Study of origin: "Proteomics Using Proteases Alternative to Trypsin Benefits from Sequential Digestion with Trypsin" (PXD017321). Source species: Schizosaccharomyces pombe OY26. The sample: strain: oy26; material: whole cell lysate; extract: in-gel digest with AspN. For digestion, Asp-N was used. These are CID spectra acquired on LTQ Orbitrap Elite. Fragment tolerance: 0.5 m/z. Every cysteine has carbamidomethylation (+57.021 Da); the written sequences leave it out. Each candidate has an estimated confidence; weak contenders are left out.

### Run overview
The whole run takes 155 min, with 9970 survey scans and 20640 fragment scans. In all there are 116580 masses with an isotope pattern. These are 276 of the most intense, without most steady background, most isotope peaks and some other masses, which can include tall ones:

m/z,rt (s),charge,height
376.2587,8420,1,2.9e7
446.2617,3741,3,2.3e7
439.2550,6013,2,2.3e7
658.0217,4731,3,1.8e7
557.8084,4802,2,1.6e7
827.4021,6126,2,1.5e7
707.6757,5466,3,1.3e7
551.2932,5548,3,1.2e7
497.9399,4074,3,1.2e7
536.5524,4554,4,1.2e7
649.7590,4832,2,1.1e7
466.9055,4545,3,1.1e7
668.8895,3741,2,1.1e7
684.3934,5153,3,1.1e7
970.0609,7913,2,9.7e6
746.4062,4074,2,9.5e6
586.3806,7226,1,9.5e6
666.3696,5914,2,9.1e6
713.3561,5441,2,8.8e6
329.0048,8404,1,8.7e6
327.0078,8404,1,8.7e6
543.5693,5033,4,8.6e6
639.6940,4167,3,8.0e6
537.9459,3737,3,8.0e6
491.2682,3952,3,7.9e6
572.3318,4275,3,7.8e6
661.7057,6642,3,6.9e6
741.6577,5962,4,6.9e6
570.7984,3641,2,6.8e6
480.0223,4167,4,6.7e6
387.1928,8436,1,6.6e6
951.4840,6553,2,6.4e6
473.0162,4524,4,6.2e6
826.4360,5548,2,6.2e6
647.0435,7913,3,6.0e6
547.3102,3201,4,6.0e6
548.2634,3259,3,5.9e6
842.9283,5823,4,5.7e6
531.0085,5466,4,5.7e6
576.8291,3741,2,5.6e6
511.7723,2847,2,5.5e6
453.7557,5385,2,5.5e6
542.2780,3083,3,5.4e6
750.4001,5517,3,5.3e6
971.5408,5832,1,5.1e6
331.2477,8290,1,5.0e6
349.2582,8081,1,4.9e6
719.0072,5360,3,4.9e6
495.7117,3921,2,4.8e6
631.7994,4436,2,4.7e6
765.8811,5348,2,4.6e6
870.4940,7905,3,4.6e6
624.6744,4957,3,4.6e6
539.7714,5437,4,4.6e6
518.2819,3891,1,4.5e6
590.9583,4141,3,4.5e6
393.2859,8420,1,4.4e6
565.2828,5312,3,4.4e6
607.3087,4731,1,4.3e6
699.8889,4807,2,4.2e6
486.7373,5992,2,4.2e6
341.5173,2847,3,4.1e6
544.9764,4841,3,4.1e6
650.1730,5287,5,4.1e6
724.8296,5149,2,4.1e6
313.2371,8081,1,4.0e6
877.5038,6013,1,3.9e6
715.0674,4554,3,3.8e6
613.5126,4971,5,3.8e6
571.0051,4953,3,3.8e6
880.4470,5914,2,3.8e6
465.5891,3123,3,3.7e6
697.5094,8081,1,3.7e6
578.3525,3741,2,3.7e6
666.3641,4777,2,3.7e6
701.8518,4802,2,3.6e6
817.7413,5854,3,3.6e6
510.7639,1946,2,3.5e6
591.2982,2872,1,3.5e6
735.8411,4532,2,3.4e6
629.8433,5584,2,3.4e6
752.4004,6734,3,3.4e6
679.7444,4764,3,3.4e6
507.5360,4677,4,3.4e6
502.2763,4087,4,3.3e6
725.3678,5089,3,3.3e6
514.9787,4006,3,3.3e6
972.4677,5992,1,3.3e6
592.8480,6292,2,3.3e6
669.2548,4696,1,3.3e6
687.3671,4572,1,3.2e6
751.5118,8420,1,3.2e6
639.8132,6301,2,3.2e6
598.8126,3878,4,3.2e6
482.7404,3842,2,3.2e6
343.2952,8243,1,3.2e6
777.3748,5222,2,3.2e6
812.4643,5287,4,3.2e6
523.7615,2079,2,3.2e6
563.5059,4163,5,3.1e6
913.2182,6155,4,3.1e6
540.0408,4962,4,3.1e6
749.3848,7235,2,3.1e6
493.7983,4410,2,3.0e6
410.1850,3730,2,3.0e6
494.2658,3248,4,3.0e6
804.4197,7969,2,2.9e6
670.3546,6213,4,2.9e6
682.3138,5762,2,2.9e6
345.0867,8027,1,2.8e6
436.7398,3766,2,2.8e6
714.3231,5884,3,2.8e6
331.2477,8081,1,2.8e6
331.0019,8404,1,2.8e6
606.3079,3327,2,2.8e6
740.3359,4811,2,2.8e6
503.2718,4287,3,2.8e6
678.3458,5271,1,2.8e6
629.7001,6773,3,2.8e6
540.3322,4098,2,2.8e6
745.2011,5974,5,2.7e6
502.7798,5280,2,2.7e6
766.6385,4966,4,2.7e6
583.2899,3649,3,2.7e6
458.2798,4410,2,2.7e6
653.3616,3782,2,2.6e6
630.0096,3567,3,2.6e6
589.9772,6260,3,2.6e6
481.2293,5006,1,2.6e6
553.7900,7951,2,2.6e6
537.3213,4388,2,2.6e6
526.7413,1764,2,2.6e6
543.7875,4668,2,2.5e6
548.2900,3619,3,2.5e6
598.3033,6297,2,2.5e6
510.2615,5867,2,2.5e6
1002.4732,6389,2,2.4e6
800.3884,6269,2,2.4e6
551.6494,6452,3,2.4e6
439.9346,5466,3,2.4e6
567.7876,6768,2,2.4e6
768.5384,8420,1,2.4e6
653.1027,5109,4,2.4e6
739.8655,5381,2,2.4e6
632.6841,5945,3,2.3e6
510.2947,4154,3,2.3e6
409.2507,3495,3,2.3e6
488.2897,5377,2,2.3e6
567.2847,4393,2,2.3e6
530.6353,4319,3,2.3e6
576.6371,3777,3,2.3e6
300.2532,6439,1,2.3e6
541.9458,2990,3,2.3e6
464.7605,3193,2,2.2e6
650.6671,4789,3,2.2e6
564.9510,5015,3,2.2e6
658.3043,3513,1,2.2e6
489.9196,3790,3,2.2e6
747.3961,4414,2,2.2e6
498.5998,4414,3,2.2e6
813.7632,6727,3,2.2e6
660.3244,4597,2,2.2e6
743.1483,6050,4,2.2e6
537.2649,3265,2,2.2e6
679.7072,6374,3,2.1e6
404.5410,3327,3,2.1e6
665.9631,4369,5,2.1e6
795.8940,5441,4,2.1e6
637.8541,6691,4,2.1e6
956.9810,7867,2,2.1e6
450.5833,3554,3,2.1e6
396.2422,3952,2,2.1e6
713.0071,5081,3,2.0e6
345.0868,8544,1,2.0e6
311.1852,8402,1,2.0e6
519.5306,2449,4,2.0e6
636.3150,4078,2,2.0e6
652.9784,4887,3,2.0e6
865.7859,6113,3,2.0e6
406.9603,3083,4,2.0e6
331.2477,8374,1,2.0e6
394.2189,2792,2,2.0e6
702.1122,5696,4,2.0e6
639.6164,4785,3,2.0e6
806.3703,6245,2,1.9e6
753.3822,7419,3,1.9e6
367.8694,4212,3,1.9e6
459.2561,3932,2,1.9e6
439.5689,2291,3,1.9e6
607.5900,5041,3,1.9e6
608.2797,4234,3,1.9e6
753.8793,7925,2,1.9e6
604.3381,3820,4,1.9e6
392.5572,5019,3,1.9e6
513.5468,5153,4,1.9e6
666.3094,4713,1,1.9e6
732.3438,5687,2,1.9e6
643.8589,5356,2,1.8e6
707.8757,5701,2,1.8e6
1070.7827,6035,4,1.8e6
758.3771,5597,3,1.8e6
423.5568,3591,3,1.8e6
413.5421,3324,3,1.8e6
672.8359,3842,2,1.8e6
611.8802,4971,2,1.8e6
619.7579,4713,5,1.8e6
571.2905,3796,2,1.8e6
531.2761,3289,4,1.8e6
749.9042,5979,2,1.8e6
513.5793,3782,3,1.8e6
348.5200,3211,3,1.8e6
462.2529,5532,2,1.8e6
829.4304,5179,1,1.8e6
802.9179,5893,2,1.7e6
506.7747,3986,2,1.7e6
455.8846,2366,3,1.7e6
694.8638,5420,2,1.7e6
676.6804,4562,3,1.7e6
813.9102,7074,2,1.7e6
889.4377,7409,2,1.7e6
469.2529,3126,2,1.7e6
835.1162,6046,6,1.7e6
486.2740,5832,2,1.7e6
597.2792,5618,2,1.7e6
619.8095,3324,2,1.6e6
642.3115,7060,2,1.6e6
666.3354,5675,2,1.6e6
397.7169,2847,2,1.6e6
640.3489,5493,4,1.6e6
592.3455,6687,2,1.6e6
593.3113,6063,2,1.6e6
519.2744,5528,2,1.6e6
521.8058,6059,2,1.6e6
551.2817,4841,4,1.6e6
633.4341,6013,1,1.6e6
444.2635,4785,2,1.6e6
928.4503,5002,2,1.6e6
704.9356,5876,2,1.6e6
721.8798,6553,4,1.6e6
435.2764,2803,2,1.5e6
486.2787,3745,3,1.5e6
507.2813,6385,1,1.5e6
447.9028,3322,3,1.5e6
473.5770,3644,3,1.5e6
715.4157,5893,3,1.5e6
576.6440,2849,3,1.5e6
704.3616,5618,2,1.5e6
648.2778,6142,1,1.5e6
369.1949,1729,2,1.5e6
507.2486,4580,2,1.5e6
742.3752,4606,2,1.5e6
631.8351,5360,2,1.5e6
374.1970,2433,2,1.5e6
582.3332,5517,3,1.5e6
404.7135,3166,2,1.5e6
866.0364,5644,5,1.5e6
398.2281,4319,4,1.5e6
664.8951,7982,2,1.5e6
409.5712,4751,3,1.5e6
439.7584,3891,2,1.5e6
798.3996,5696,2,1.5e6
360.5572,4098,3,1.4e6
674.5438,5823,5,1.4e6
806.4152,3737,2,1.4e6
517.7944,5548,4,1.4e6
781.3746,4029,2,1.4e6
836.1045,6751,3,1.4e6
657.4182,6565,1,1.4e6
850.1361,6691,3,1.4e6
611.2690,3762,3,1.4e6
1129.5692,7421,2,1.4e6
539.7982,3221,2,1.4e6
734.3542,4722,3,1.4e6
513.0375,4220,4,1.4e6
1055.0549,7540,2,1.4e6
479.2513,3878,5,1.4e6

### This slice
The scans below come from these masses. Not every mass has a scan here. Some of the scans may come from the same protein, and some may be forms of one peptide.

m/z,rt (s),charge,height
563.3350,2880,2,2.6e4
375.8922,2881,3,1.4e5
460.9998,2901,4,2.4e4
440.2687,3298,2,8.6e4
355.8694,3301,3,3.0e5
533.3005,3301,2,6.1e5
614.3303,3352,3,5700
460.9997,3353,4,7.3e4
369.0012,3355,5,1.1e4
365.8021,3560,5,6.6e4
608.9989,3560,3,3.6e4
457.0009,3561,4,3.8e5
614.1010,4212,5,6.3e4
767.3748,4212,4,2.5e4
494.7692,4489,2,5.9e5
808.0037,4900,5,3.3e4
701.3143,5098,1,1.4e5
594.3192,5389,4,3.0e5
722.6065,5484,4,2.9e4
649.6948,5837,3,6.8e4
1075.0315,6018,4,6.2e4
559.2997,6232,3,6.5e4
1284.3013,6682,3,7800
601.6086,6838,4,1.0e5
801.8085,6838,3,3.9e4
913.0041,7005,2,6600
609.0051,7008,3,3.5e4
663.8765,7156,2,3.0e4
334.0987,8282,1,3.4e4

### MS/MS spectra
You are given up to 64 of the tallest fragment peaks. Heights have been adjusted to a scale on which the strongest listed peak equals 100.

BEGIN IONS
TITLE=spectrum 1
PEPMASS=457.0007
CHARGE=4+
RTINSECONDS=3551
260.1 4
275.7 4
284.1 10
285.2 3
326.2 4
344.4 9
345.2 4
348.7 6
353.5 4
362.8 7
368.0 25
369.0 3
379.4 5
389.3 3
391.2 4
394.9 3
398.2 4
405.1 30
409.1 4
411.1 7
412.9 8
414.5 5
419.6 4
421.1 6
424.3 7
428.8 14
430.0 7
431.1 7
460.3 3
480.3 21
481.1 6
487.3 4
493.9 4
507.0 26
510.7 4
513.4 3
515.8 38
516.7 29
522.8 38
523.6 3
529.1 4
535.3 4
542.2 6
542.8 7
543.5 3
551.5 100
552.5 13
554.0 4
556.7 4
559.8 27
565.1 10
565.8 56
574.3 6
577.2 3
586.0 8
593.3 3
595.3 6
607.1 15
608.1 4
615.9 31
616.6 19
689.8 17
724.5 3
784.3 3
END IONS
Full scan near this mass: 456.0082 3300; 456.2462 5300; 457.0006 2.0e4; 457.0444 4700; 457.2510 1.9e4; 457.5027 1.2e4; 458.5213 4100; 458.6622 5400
Match: MKSTFEAAGRVAKGMLK (prob. 0.99)
Ions assigned:
ion	m/z
y3	391.2
y9 2+	480.3
y10 2+	515.8
y10 3+	344.4
y11 2+	551.5
y11 3+	368.0
y12 2+	615.9
y16 3+	565.8
b5	595.3
y12-H2O 2+	607.1
y15 3+ or b15 3+	522.8
y13 2+ or b13 2+	689.8

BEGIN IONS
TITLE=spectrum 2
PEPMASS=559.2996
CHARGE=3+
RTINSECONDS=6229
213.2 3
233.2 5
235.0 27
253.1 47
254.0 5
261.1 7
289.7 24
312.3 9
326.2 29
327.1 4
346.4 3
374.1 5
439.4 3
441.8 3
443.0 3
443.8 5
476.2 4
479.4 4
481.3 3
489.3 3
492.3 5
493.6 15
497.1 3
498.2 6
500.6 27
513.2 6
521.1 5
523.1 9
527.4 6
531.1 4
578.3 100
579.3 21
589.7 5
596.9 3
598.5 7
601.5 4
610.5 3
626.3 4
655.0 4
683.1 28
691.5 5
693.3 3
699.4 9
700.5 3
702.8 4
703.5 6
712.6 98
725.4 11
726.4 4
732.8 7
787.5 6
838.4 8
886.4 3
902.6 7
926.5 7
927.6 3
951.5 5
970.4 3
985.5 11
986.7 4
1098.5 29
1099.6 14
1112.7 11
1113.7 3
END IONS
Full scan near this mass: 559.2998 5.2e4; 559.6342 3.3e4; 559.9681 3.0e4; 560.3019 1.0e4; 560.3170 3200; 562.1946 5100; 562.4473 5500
Match: DPVWKVPYLPLDPH (prob. 0.99)
Ions assigned:
ion	m/z
y2	253.1
y4	481.3
y5	578.3
y5 2+	289.7
y6	691.5
y8	951.5
y8 2+	476.2
y11 2+	683.1
b2	213.2
b3	312.3
b4	498.2
b5	626.3
b6	725.4
b8	985.5
b8 2+	493.6
b9	1098.5
b11 2+	655.0
b12 2+	712.6
y2-H2O	235.0
y5 isotope	579.3
b6 isotope	726.4
b8 isotope	986.7
b9 isotope	1099.6

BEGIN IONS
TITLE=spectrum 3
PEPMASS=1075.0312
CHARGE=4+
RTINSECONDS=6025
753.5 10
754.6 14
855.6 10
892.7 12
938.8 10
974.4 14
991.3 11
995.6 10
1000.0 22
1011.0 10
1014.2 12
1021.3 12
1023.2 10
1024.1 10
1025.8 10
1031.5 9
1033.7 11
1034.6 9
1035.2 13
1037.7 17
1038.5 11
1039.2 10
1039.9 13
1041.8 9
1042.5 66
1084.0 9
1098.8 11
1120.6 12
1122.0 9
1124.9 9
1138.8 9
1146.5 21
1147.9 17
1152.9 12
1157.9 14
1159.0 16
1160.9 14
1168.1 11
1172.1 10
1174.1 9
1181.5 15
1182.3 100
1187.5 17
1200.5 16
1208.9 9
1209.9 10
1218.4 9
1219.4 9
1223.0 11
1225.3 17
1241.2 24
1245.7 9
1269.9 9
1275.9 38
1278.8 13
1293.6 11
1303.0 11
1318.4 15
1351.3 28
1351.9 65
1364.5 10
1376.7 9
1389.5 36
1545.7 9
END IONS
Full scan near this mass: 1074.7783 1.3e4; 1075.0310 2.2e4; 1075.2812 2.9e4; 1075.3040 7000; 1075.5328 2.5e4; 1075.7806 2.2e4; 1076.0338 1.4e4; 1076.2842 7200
Match: DFALEVCEAVKGMWKPSAAQPIIFNLPATVEMSTPNTYA (prob. 0.45)
Ions assigned:
ion	m/z
y7	753.5
b32 3+	1182.3

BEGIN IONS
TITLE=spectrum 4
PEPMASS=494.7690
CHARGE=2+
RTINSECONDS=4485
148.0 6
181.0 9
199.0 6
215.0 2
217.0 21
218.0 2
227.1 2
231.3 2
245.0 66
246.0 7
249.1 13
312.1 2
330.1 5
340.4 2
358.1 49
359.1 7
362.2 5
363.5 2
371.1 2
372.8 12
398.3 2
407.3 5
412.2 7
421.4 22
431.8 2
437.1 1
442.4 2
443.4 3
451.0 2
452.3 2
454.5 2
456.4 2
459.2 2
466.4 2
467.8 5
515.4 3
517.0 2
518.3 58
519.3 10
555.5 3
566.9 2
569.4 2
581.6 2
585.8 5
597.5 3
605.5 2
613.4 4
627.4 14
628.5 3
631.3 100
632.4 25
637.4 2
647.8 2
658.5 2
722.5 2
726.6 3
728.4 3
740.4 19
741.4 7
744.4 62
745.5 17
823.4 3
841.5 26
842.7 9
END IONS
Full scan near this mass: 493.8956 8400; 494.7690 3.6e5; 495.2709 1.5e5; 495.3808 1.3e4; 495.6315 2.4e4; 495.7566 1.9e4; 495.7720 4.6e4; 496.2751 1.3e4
Match: DEIIRITE (prob. 0.99)
Ions assigned:
ion	m/z
y1	148.0
y2	249.1
y3	362.2
y4	518.3
y5	631.3
y6	744.4
y6 2+	372.8
b2	245.0
b3	358.1
b5	627.4
b6	740.4
b7	841.5
b7 2+	421.4
y5-H2O	613.4
b2-H2O	227.1
b7-H2O	823.4
a2	217.0
a3	330.1
b3 isotope	359.1
y4 isotope	519.3
b5 isotope	628.5
y5 isotope	632.4
b6 isotope	741.4
y6 isotope	745.5
b7 isotope	842.7

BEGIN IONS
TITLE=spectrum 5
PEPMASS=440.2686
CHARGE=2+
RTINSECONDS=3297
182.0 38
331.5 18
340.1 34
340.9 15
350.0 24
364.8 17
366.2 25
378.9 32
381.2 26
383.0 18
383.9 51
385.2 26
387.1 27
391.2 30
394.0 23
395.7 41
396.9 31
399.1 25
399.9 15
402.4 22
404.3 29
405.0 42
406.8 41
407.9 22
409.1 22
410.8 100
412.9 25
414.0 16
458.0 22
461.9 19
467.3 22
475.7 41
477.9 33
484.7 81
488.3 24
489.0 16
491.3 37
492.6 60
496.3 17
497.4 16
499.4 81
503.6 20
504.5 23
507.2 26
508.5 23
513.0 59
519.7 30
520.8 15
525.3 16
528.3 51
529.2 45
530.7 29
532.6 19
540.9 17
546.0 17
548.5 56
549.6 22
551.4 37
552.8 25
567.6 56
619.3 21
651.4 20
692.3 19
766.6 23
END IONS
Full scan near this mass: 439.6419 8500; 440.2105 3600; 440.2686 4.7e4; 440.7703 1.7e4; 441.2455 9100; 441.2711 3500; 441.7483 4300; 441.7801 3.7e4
Match: ISKGLKAY (prob. 0.75)
Ions assigned:
ion	m/z
y1	182.0
y3	381.2
y5	551.4
y7	766.6
y7 2+	383.9
b5	499.4

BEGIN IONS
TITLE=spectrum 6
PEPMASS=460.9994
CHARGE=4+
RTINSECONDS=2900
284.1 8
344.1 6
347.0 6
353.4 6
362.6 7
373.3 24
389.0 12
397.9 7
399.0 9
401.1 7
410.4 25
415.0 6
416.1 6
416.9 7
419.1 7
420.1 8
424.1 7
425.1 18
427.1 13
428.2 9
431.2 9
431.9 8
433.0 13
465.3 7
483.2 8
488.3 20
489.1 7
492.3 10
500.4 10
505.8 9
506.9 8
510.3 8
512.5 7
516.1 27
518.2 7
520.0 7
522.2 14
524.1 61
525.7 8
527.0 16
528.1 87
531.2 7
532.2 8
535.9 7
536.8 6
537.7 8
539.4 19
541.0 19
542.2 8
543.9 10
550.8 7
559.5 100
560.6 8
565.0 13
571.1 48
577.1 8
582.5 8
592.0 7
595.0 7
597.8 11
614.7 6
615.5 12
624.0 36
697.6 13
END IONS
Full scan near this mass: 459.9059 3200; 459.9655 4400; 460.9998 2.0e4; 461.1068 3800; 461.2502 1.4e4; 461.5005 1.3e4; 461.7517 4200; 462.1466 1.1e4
Relative to scan 1, the neutral mass is about 15.99 Da heavier. Moved by the same mass, divided by the ion's charge: scan 1's y9 2+ to 488.3, y10 2+ to 524.1, y11 2+ to 559.5, y12 2+ to 624.0, y16 3+ to 571.1.
Match: MKSTFEAAGRVAKGM[+15.9949]LK (prob. 0.99)
Ions assigned:
ion	m/z
y9 2+	488.3
y10 2+	524.1
y11 2+	559.5
y12 2+	624.0
y13 2+	697.6
y16 3+	571.1
b4-NH3	431.2
y15 3+ or b15 3+	528.1

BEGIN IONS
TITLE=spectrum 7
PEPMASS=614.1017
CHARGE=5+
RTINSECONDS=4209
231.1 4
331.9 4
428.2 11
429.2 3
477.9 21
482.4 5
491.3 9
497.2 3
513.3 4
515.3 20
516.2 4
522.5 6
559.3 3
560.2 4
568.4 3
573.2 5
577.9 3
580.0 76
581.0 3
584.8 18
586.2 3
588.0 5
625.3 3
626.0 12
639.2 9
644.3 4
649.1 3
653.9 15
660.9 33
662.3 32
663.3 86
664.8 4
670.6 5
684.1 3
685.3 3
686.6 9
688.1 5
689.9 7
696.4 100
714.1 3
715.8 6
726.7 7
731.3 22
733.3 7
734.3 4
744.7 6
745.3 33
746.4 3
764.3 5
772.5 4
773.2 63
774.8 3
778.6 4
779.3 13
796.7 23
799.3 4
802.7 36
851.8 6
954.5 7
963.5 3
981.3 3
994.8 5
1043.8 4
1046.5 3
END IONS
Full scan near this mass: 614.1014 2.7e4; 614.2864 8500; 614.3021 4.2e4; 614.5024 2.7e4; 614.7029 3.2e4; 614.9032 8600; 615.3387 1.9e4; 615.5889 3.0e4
Match: DCNKINVHPRHPYAGNLVFTAFSGSHQ (prob. 0.99)
Ions assigned:
ion	m/z
y4	428.2
y5	515.3
y6	662.3
y7	733.3
b6	745.3
b11 2+	686.6
b17 3+	663.3
b21 3+	802.7
y5-H2O	497.2
y6-H2O	644.3
b8 2+ or y9 2+	491.3
y19 3+ or b18 3+	696.4
y4 isotope	429.2
y5 isotope	516.2
y7 isotope	734.3
b6 isotope	746.4

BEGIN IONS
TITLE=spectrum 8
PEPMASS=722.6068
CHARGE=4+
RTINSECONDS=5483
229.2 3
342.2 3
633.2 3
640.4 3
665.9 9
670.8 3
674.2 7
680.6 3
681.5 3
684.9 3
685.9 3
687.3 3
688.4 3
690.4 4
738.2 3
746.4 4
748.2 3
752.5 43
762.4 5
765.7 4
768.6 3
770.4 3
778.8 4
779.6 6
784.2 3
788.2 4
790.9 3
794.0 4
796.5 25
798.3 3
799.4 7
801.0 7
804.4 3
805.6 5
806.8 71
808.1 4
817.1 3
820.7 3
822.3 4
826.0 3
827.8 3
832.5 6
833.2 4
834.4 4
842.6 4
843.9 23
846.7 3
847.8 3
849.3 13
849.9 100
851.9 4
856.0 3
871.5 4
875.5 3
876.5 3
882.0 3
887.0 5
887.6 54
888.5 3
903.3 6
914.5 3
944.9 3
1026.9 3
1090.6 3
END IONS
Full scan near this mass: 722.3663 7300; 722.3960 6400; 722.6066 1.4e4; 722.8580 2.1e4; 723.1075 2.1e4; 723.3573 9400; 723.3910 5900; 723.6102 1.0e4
Match: DLIEYFSTNISEREKVCVSLHPHN (prob. 0.90)
Ions assigned:
ion	m/z
y19 3+	752.5
y20 3+	806.8
y22 3+	887.6
b2	229.2
b3	342.2
b14 2+	849.3
y21-H2O 3+ or y21-NH3 3+	843.9

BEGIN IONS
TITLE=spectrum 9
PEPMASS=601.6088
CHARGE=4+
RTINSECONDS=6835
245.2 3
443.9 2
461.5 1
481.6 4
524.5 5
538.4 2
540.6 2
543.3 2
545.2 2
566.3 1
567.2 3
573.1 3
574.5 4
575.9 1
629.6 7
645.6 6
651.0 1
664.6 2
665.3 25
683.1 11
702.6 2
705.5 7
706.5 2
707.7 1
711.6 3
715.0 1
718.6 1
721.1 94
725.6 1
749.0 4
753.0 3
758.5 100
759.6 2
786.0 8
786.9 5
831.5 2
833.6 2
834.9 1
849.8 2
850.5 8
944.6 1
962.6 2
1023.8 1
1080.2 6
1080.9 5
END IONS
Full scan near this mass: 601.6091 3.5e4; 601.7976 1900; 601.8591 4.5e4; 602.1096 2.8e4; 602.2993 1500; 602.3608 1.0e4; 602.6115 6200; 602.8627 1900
Match: DGLKSRVVFAALALEQPHILLL (prob. 0.90)
Ions assigned:
ion	m/z
y2	245.2
y6	705.5
y7	833.6
b11 2+	573.1
b13 2+	665.3
b15 2+	786.0
b19 3+	683.1
b20 2+	1080.2
b21 3+	758.5
y6 isotope	706.5

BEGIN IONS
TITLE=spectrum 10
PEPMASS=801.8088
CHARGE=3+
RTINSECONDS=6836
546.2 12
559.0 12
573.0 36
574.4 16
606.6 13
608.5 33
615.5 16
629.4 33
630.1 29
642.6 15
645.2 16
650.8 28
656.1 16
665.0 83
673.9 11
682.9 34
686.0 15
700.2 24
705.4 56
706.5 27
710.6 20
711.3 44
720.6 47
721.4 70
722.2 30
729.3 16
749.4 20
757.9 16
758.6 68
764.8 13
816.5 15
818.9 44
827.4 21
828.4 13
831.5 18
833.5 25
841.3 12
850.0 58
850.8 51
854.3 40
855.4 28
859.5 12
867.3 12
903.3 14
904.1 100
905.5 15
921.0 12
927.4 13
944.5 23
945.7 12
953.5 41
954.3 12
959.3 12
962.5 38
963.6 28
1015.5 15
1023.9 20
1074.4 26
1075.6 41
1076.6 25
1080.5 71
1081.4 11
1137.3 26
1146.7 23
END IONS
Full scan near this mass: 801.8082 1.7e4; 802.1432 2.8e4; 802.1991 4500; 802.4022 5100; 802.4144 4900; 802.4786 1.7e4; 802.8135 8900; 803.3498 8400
Same neutral mass as scan 9, in a different charge state and at about the same time. Shared peaks include that scan's b11 2+, b13 2+, b19 3+, b20 2+, y6 and y7.
Match: DGLKSRVVFAALALEQPHILLL (prob. 0.90)
Ions assigned:
ion	m/z
y5	608.5
y6	705.4
y7	833.5
y8	962.5
y9	1075.6
y10	1146.7
b11 2+	573.0
b12 2+	629.4
b13 2+	665.0
b14 2+	721.4
b16 2+	850.0
b19 3+	682.9
b20 2+	1080.5
b20 3+	720.6
y8-H2O	944.5
y6 isotope	706.5
y8 isotope	963.6
y9 isotope	1076.6

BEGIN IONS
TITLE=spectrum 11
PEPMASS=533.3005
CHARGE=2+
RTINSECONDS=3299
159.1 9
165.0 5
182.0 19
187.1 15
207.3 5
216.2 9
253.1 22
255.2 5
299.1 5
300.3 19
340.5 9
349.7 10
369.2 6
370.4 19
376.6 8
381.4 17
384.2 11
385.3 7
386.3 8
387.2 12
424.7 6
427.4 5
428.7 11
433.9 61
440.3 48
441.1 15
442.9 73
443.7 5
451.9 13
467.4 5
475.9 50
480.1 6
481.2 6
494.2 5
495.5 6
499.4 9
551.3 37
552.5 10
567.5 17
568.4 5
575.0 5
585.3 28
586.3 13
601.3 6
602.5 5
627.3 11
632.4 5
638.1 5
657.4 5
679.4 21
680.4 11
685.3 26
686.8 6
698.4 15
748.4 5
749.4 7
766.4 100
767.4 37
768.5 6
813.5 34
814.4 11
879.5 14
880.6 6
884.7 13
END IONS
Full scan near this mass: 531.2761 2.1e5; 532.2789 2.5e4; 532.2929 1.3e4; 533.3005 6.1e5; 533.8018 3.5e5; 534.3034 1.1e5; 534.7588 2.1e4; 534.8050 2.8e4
Match: DAISKGLKAY (prob. 0.99)
Ions assigned:
ion	m/z
y1	182.0
y2	253.1
y4	494.2
y5	551.3
y6	679.4
y6 2+	340.5
y7	766.4
y8	879.5
y8 2+	440.3
y9 2+	475.9
b2	187.1
b4	387.2
b7	685.3
b8	813.5
b9 2+	442.9
y1-NH3	165.0
y7-H2O	748.4
y7-NH3	749.4
b4-H2O	369.2
a2	159.1
a7	657.4
y5 isotope	552.5
y6 isotope	680.4
y7 isotope	767.4
b8 isotope	814.4
y8 isotope	880.6

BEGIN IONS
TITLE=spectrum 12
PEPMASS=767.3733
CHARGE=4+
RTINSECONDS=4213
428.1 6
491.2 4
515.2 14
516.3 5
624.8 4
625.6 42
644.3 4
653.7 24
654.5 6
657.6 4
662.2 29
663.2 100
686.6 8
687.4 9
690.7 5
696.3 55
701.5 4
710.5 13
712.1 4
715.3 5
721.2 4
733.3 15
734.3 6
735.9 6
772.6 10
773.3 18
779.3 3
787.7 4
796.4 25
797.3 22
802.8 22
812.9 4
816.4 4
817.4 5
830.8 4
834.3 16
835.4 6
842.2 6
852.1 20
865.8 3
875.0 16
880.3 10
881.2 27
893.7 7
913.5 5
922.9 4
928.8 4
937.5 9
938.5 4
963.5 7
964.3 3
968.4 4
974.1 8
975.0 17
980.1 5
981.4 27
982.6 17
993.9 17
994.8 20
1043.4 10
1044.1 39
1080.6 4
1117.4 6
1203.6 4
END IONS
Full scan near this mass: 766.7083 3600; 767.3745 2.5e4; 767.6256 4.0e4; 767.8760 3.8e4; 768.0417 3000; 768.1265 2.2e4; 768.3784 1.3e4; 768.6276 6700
The same neutral mass as scan 7, at another charge and at about the same time. The peaks in common include that scan's b17 3+, y4, y5, y6 and y7.
Match: DCNKINVHPRHPYAGNLVFTAFSGSHQ (prob. 0.99)
Ions assigned:
ion	m/z
y4	428.1
y5	515.2
y6	662.2
y7	733.3
y8	834.3
y18 2+	994.8
b14 2+	852.1
b16 2+	937.5
b16 3+	625.6
b17 2+	993.9
b17 3+	663.2
y6-H2O	644.3
y7-H2O	715.3
y19 3+ or b18 3+	696.3
y9 or b8	981.4
y19 2+ or b18 2+	1043.4
y5 isotope	516.3
y7 isotope	734.3
y8 isotope	835.4

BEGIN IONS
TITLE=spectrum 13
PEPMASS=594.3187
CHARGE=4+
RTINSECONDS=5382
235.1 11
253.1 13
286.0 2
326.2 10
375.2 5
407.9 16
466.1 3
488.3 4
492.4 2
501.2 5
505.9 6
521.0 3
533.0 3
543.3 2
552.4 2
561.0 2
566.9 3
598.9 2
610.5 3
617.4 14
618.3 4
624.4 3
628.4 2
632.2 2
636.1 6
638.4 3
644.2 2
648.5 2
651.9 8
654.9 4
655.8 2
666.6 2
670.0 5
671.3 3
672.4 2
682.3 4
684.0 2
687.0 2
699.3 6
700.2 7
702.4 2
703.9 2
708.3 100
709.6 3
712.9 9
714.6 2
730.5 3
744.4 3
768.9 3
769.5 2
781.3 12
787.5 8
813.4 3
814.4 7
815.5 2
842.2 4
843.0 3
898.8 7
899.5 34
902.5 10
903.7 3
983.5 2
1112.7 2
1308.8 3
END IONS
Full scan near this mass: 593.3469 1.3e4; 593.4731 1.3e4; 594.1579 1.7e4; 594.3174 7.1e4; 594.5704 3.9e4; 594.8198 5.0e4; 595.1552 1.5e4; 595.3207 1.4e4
Match: DERKAVDPVWKVPYLPLDPH (prob. 0.99)
Ions assigned:
ion	m/z
y2	253.1
y13 2+	781.3
b6	699.3
b7	814.4
b7 2+	407.9
b10 2+	598.9
b15 2+	899.5
b18 3+	708.3
y2-H2O	235.1
b7 isotope	815.5

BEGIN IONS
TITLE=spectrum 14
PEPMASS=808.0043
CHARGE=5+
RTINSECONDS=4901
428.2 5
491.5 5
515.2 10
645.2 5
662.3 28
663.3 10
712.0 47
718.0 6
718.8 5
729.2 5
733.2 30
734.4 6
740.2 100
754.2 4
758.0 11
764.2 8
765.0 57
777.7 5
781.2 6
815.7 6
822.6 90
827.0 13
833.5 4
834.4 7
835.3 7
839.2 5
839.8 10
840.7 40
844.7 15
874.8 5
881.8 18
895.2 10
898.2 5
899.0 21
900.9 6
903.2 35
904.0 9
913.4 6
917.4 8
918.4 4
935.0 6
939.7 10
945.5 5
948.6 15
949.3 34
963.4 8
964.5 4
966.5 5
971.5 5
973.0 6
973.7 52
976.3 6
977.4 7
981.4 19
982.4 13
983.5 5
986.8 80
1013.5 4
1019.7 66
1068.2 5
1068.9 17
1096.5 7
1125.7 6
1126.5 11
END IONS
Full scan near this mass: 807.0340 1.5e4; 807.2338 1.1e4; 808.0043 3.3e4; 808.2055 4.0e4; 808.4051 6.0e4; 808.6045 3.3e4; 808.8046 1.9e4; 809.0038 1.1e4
Relative to scan 7, this peptide measures about 969.51 Da heavier. The peaks in common include scan 7's y4, y5, y6 and y7.
Match: DEIIRITEDCNKINVHPRHPYAGNLVFTAFSGSHQ (prob. 0.90)
Ions assigned:
ion	m/z
y4	428.2
y5	515.2
y6	662.3
y7	733.2
y8	834.4
y9	981.4
b24 3+	948.6
y9-H2O	963.4
y6 isotope	663.3
y7 isotope	734.4
y9-H2O isotope	964.5
y9 isotope	982.4

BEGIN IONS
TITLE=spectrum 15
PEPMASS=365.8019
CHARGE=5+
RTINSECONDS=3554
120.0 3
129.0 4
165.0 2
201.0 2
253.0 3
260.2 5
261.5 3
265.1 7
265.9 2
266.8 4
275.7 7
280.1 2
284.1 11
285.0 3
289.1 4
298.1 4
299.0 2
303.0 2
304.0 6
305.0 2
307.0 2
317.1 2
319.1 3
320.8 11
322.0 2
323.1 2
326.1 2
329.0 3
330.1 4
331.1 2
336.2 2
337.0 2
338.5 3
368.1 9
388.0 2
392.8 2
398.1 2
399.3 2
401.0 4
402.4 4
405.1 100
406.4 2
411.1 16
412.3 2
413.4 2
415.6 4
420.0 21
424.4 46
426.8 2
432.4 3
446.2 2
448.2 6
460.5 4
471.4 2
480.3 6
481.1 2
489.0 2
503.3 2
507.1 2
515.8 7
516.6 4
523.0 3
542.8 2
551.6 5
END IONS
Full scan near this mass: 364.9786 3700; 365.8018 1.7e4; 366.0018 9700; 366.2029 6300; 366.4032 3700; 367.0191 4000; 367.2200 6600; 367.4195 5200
Match: MKSTFEAAGRVAKGMLK (prob. 0.99)
Ions assigned:
ion	m/z
y9 3+	320.8
y11 3+	368.1
y12 3+	411.1
y12-H2O 3+	405.1
imm F	120.0

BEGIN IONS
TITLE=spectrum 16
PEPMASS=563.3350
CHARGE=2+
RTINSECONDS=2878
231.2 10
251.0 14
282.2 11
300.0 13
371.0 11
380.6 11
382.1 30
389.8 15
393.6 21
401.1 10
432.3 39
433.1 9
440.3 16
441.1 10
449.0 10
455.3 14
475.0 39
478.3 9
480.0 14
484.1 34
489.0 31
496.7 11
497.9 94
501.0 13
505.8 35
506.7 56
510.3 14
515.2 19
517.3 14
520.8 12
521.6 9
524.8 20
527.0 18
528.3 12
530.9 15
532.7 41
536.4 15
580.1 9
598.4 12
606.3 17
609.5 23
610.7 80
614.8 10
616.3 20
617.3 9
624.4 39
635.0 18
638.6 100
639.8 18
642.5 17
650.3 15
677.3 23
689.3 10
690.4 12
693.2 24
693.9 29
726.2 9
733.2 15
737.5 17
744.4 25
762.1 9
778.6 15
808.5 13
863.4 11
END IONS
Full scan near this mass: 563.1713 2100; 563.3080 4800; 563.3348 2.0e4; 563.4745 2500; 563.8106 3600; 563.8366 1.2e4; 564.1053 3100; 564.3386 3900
Match: DTTAKVKHLI (prob. 0.99)
Ions assigned:
ion	m/z
y3	382.1
y4	510.3
y5	609.5
y6	737.5
y7	808.5
y9 2+	505.8
b5	517.3
b6	616.3
b7	744.4
b9 2+	497.9
b3-H2O	300.0
b4-H2O	371.0
b8-H2O	863.4
b6 isotope	617.3

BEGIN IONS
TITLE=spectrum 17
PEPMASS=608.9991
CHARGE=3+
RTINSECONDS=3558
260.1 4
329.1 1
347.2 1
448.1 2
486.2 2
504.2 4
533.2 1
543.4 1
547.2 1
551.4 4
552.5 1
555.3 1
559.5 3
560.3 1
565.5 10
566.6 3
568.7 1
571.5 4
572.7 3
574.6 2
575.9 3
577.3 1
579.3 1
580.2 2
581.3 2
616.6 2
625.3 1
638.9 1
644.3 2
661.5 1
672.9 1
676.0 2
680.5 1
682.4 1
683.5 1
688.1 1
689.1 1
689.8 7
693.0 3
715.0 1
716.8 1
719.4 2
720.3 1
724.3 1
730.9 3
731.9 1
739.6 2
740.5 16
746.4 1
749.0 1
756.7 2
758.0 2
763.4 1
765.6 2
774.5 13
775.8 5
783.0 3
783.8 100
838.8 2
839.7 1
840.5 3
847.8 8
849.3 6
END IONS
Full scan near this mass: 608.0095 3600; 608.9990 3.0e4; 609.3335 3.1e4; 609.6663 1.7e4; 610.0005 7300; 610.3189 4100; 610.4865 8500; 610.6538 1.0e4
Match: MKSTFEAAGRVAKGMLK (prob. 0.99)
Ions assigned:
ion	m/z
y11 2+	551.4
y16 3+	565.5
b8-NH3	849.3
b15-H2O 2+ or y15-H2O 2+	774.5
y15 2+ or b15 2+	783.8

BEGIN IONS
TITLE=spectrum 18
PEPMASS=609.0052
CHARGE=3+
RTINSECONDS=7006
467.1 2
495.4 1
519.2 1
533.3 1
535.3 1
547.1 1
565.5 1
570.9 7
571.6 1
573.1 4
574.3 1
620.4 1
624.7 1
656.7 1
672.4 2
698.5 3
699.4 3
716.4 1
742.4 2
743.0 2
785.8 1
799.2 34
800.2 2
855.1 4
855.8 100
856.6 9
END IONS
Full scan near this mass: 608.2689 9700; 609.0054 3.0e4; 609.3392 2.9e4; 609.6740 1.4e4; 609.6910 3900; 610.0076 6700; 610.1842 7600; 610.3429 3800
Match: DFAFVRHLIETPGLIP (prob. 0.90)
Ions assigned:
ion	m/z
b13 2+	742.4
b14 2+	799.2
y15 2+ or b15 2+	855.8

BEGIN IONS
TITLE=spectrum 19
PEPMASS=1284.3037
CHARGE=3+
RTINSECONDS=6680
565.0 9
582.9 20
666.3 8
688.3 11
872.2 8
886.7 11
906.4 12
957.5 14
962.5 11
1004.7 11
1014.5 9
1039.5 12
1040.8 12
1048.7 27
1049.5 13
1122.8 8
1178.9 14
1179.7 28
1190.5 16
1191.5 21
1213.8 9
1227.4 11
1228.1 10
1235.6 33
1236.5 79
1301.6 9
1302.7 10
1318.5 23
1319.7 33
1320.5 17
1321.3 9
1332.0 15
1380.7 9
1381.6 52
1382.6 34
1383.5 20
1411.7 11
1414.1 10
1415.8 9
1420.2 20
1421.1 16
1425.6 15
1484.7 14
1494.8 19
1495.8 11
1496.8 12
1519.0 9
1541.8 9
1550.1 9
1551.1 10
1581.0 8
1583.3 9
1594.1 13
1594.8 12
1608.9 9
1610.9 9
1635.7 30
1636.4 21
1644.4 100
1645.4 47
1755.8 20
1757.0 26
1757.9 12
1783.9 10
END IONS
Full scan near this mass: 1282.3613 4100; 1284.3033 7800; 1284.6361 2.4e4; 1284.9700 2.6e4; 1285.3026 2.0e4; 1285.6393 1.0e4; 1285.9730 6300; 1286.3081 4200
Match: EVCEAVKGMWKPSAAQPIIFNLPATVEMSTPNTYA (prob. 0.99)
Ions assigned:
ion	m/z
y6	666.3
y13	1381.6
y14	1494.8
y15	1608.9
y16	1755.8
b6	688.3
b10	1190.5
b11	1318.5
b19 2+	1048.7
b21 2+	1178.9
b22 2+	1235.6
b24 2+	1319.7
b26 2+	1420.2
b28 2+	1550.1
b11-NH3	1301.6
b19-H2O 2+	1039.5
b13-H2O or b27 2+	1484.7
y13 isotope	1382.6
y14 isotope	1495.8
y16 isotope	1757.0

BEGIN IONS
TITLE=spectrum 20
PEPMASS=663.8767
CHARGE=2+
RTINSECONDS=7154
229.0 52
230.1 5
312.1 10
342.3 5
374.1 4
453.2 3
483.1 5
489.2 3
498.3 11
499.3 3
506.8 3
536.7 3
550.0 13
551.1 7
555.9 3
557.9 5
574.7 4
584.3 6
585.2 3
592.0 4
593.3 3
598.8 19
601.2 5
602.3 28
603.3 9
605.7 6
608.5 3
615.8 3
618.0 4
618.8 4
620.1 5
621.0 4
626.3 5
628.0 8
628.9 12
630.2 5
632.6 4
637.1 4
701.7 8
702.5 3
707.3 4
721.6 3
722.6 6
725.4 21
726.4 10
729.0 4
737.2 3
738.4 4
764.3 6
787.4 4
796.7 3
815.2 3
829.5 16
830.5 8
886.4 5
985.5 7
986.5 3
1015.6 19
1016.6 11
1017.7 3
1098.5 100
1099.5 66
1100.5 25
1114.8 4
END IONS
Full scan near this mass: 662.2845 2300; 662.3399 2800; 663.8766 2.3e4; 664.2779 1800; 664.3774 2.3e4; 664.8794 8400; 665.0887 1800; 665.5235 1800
Relative to scan 2, this peptide measures about 349.14 Da lighter. Shared peaks include that scan's b3, b4, b5, b6, b8 and b9. Shifted by that mass: that scan's y5 to 229.0 (y2 here), y6 to 342.3 (y3 here), y8 to 602.3 (y5 here).
Match: DPVWKVPYLPL (prob. 0.99)
Ions assigned:
ion	m/z
y2	229.0
y3	342.3
y5	602.3
y7	829.5
y8	1015.6
y9	1114.8
y9 2+	557.9
b3	312.1
b4	498.3
b5	626.3
b6	725.4
b8	985.5
b9	1098.5
b9 2+	550.0
b10 2+	598.8
y5-H2O	584.3
b6-H2O	707.3
b4 isotope	499.3
y5-H2O isotope	585.2
y5 isotope	603.3
b6 isotope	726.4
y7 isotope	830.5
b8 isotope	986.5
y8 isotope	1016.6
b9 isotope	1099.5

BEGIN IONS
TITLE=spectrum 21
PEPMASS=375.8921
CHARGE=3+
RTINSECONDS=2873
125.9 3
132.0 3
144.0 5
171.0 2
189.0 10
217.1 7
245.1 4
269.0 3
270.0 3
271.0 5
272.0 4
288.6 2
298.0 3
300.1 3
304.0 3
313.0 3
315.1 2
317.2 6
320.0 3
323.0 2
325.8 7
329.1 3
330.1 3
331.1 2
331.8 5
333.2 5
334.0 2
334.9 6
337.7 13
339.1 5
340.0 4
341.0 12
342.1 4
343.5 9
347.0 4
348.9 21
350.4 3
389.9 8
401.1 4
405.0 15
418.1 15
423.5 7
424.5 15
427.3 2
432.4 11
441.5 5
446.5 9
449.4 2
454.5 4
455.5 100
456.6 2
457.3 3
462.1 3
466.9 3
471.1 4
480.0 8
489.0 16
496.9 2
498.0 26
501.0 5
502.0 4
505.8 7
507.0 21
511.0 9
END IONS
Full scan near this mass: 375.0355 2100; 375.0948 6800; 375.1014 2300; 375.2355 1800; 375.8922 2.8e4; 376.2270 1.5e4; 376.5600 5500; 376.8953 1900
Match: DTTAKVKHLI (prob. 0.98)
Ions assigned:
ion	m/z
y1	132.0
y2	245.1
y7 2+	405.0
y8 2+	455.5
y9 3+	337.7
b2	217.1
b9 2+	498.0
y8-H2O 2+	446.5
b8-H2O 2+	432.4
b9-H2O 2+	489.0
a2	189.0

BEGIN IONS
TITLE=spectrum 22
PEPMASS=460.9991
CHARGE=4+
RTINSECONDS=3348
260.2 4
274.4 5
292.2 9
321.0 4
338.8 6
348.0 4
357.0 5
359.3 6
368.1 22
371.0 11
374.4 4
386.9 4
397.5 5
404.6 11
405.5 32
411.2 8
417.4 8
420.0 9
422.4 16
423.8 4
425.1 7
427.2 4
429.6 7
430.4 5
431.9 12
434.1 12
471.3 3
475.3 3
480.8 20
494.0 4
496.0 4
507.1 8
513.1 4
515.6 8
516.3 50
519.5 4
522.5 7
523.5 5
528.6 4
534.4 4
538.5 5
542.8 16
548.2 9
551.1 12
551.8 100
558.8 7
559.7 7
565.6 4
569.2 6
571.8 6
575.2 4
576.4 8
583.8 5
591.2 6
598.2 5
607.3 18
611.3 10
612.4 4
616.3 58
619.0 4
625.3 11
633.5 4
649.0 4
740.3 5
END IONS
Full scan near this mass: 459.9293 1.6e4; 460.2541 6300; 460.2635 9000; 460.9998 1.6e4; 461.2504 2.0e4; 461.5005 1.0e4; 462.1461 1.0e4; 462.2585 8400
Against scan 1, this peptide measures about 15.99 Da heavier. Shared peaks include that scan's y9 2+, y10 2+, y11 2+, y11 3+ and y12 2+. Shifted by that mass: scan 1's b5 to 611.3.
Match: M[+15.9949]KSTFEAAGRVAKGMLK (prob. 0.99)
Ions assigned:
ion	m/z
y2	260.2
y5	576.4
y9 2+	480.8
y10 2+	516.3
y11 2+	551.8
y11 3+	368.1
y12 2+	616.3
b5	611.3
b6	740.3
b6 2+	371.0
b10 2+	548.2
b5 isotope	612.4

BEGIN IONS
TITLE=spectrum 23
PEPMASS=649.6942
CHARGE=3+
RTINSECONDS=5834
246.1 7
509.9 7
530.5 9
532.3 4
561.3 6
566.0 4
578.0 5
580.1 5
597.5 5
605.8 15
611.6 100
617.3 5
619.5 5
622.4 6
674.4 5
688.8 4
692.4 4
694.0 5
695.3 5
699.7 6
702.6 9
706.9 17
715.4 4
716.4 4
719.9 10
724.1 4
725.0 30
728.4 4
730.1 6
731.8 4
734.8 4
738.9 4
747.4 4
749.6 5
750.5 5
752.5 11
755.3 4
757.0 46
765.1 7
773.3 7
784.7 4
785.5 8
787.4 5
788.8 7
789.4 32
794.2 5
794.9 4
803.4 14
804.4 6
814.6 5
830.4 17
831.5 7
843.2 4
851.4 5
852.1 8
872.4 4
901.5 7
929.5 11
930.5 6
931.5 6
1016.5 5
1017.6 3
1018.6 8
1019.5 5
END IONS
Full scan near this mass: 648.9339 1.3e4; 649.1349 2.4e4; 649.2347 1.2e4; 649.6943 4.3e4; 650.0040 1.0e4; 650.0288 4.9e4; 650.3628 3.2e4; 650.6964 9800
Match: DFRLIGQVSKELWEVK (prob. 0.99)
Ions assigned:
ion	m/z
y4	561.3
y5	674.4
y6	803.4
y7	931.5
y8	1018.6
y8 2+	509.9
y13 2+	765.1
y15 3+	611.6
b4	532.3
b7	830.4
b8	929.5
b9	1016.5
y6 isotope	804.4
b7 isotope	831.5
b8 isotope	930.5
b9 isotope	1017.6
y8 isotope	1019.5

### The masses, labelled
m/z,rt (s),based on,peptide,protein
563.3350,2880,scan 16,DTTAKVKHLI,SPBC16H5.08c
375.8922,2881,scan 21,DTTAKVKHLI,SPBC16H5.08c
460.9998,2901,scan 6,MKSTFEAAGRVAKGM[+15.9949]LK,leu3
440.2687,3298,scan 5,ISKGLKAY (uncertain),"leu3, if the peptide is right"
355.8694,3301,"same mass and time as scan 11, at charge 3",DAISKGLKAY,leu3
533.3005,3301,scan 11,DAISKGLKAY,leu3
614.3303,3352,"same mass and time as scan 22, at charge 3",M[+15.9949]KSTFEAAGRVAKGMLK,leu3
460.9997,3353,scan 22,M[+15.9949]KSTFEAAGRVAKGMLK,leu3
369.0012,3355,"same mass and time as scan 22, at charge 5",M[+15.9949]KSTFEAAGRVAKGMLK,leu3
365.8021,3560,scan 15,MKSTFEAAGRVAKGMLK,leu3
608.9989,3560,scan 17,MKSTFEAAGRVAKGMLK,leu3
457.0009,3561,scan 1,MKSTFEAAGRVAKGMLK,leu3
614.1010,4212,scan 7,DCNKINVHPRHPYAGNLVFTAFSGSHQ,leu3
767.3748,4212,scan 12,DCNKINVHPRHPYAGNLVFTAFSGSHQ,leu3
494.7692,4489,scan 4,DEIIRITE,leu3
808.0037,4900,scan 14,DEIIRITEDCNKINVHPRHPYAGNLVFTAFSGSHQ,leu3
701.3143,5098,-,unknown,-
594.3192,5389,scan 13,DERKAVDPVWKVPYLPLDPH,leu3
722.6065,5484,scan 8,DLIEYFSTNISEREKVCVSLHPHN,leu3
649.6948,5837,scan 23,DFRLIGQVSKELWEVK,SPBC16H5.08c
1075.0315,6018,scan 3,DFALEVCEAVKGMWKPSAAQPIIFNLPATVEMSTPNTYA (only a guess),"leu3, if the peptide is right"
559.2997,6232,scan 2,DPVWKVPYLPLDPH,leu3
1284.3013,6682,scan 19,EVCEAVKGMWKPSAAQPIIFNLPATVEMSTPNTYA,leu3
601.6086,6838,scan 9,DGLKSRVVFAALALEQPHILLL,SPBC16H5.08c
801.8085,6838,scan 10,DGLKSRVVFAALALEQPHILLL,SPBC16H5.08c
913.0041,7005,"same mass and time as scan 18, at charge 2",DFAFVRHLIETPGLIP,leu3
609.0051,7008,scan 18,DFAFVRHLIETPGLIP,leu3
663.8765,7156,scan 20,DPVWKVPYLPL,leu3
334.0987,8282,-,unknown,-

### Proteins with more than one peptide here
- Scans 1, 2, 4, 6, 7, 8, 11, 12, 13, 14, 15, 17, 18, 19, 20 and 22: 11 peptides of 2-isopropylmalate synthase (leu3, O59736). These scans cover residues 1-17, 94-109, 207-265 and 323-387 of its 584 residues. Scans 3 and 5 may belong here too.
- Scans 9, 10, 16, 21 and 23: 3 peptides of Uncharacterized ABC transporter ATP-binding protein C16H5.08c (SPBC16H5.08c, O42943). These scans cover residues 515-536, 568-583 and 609-618 of its 618 residues.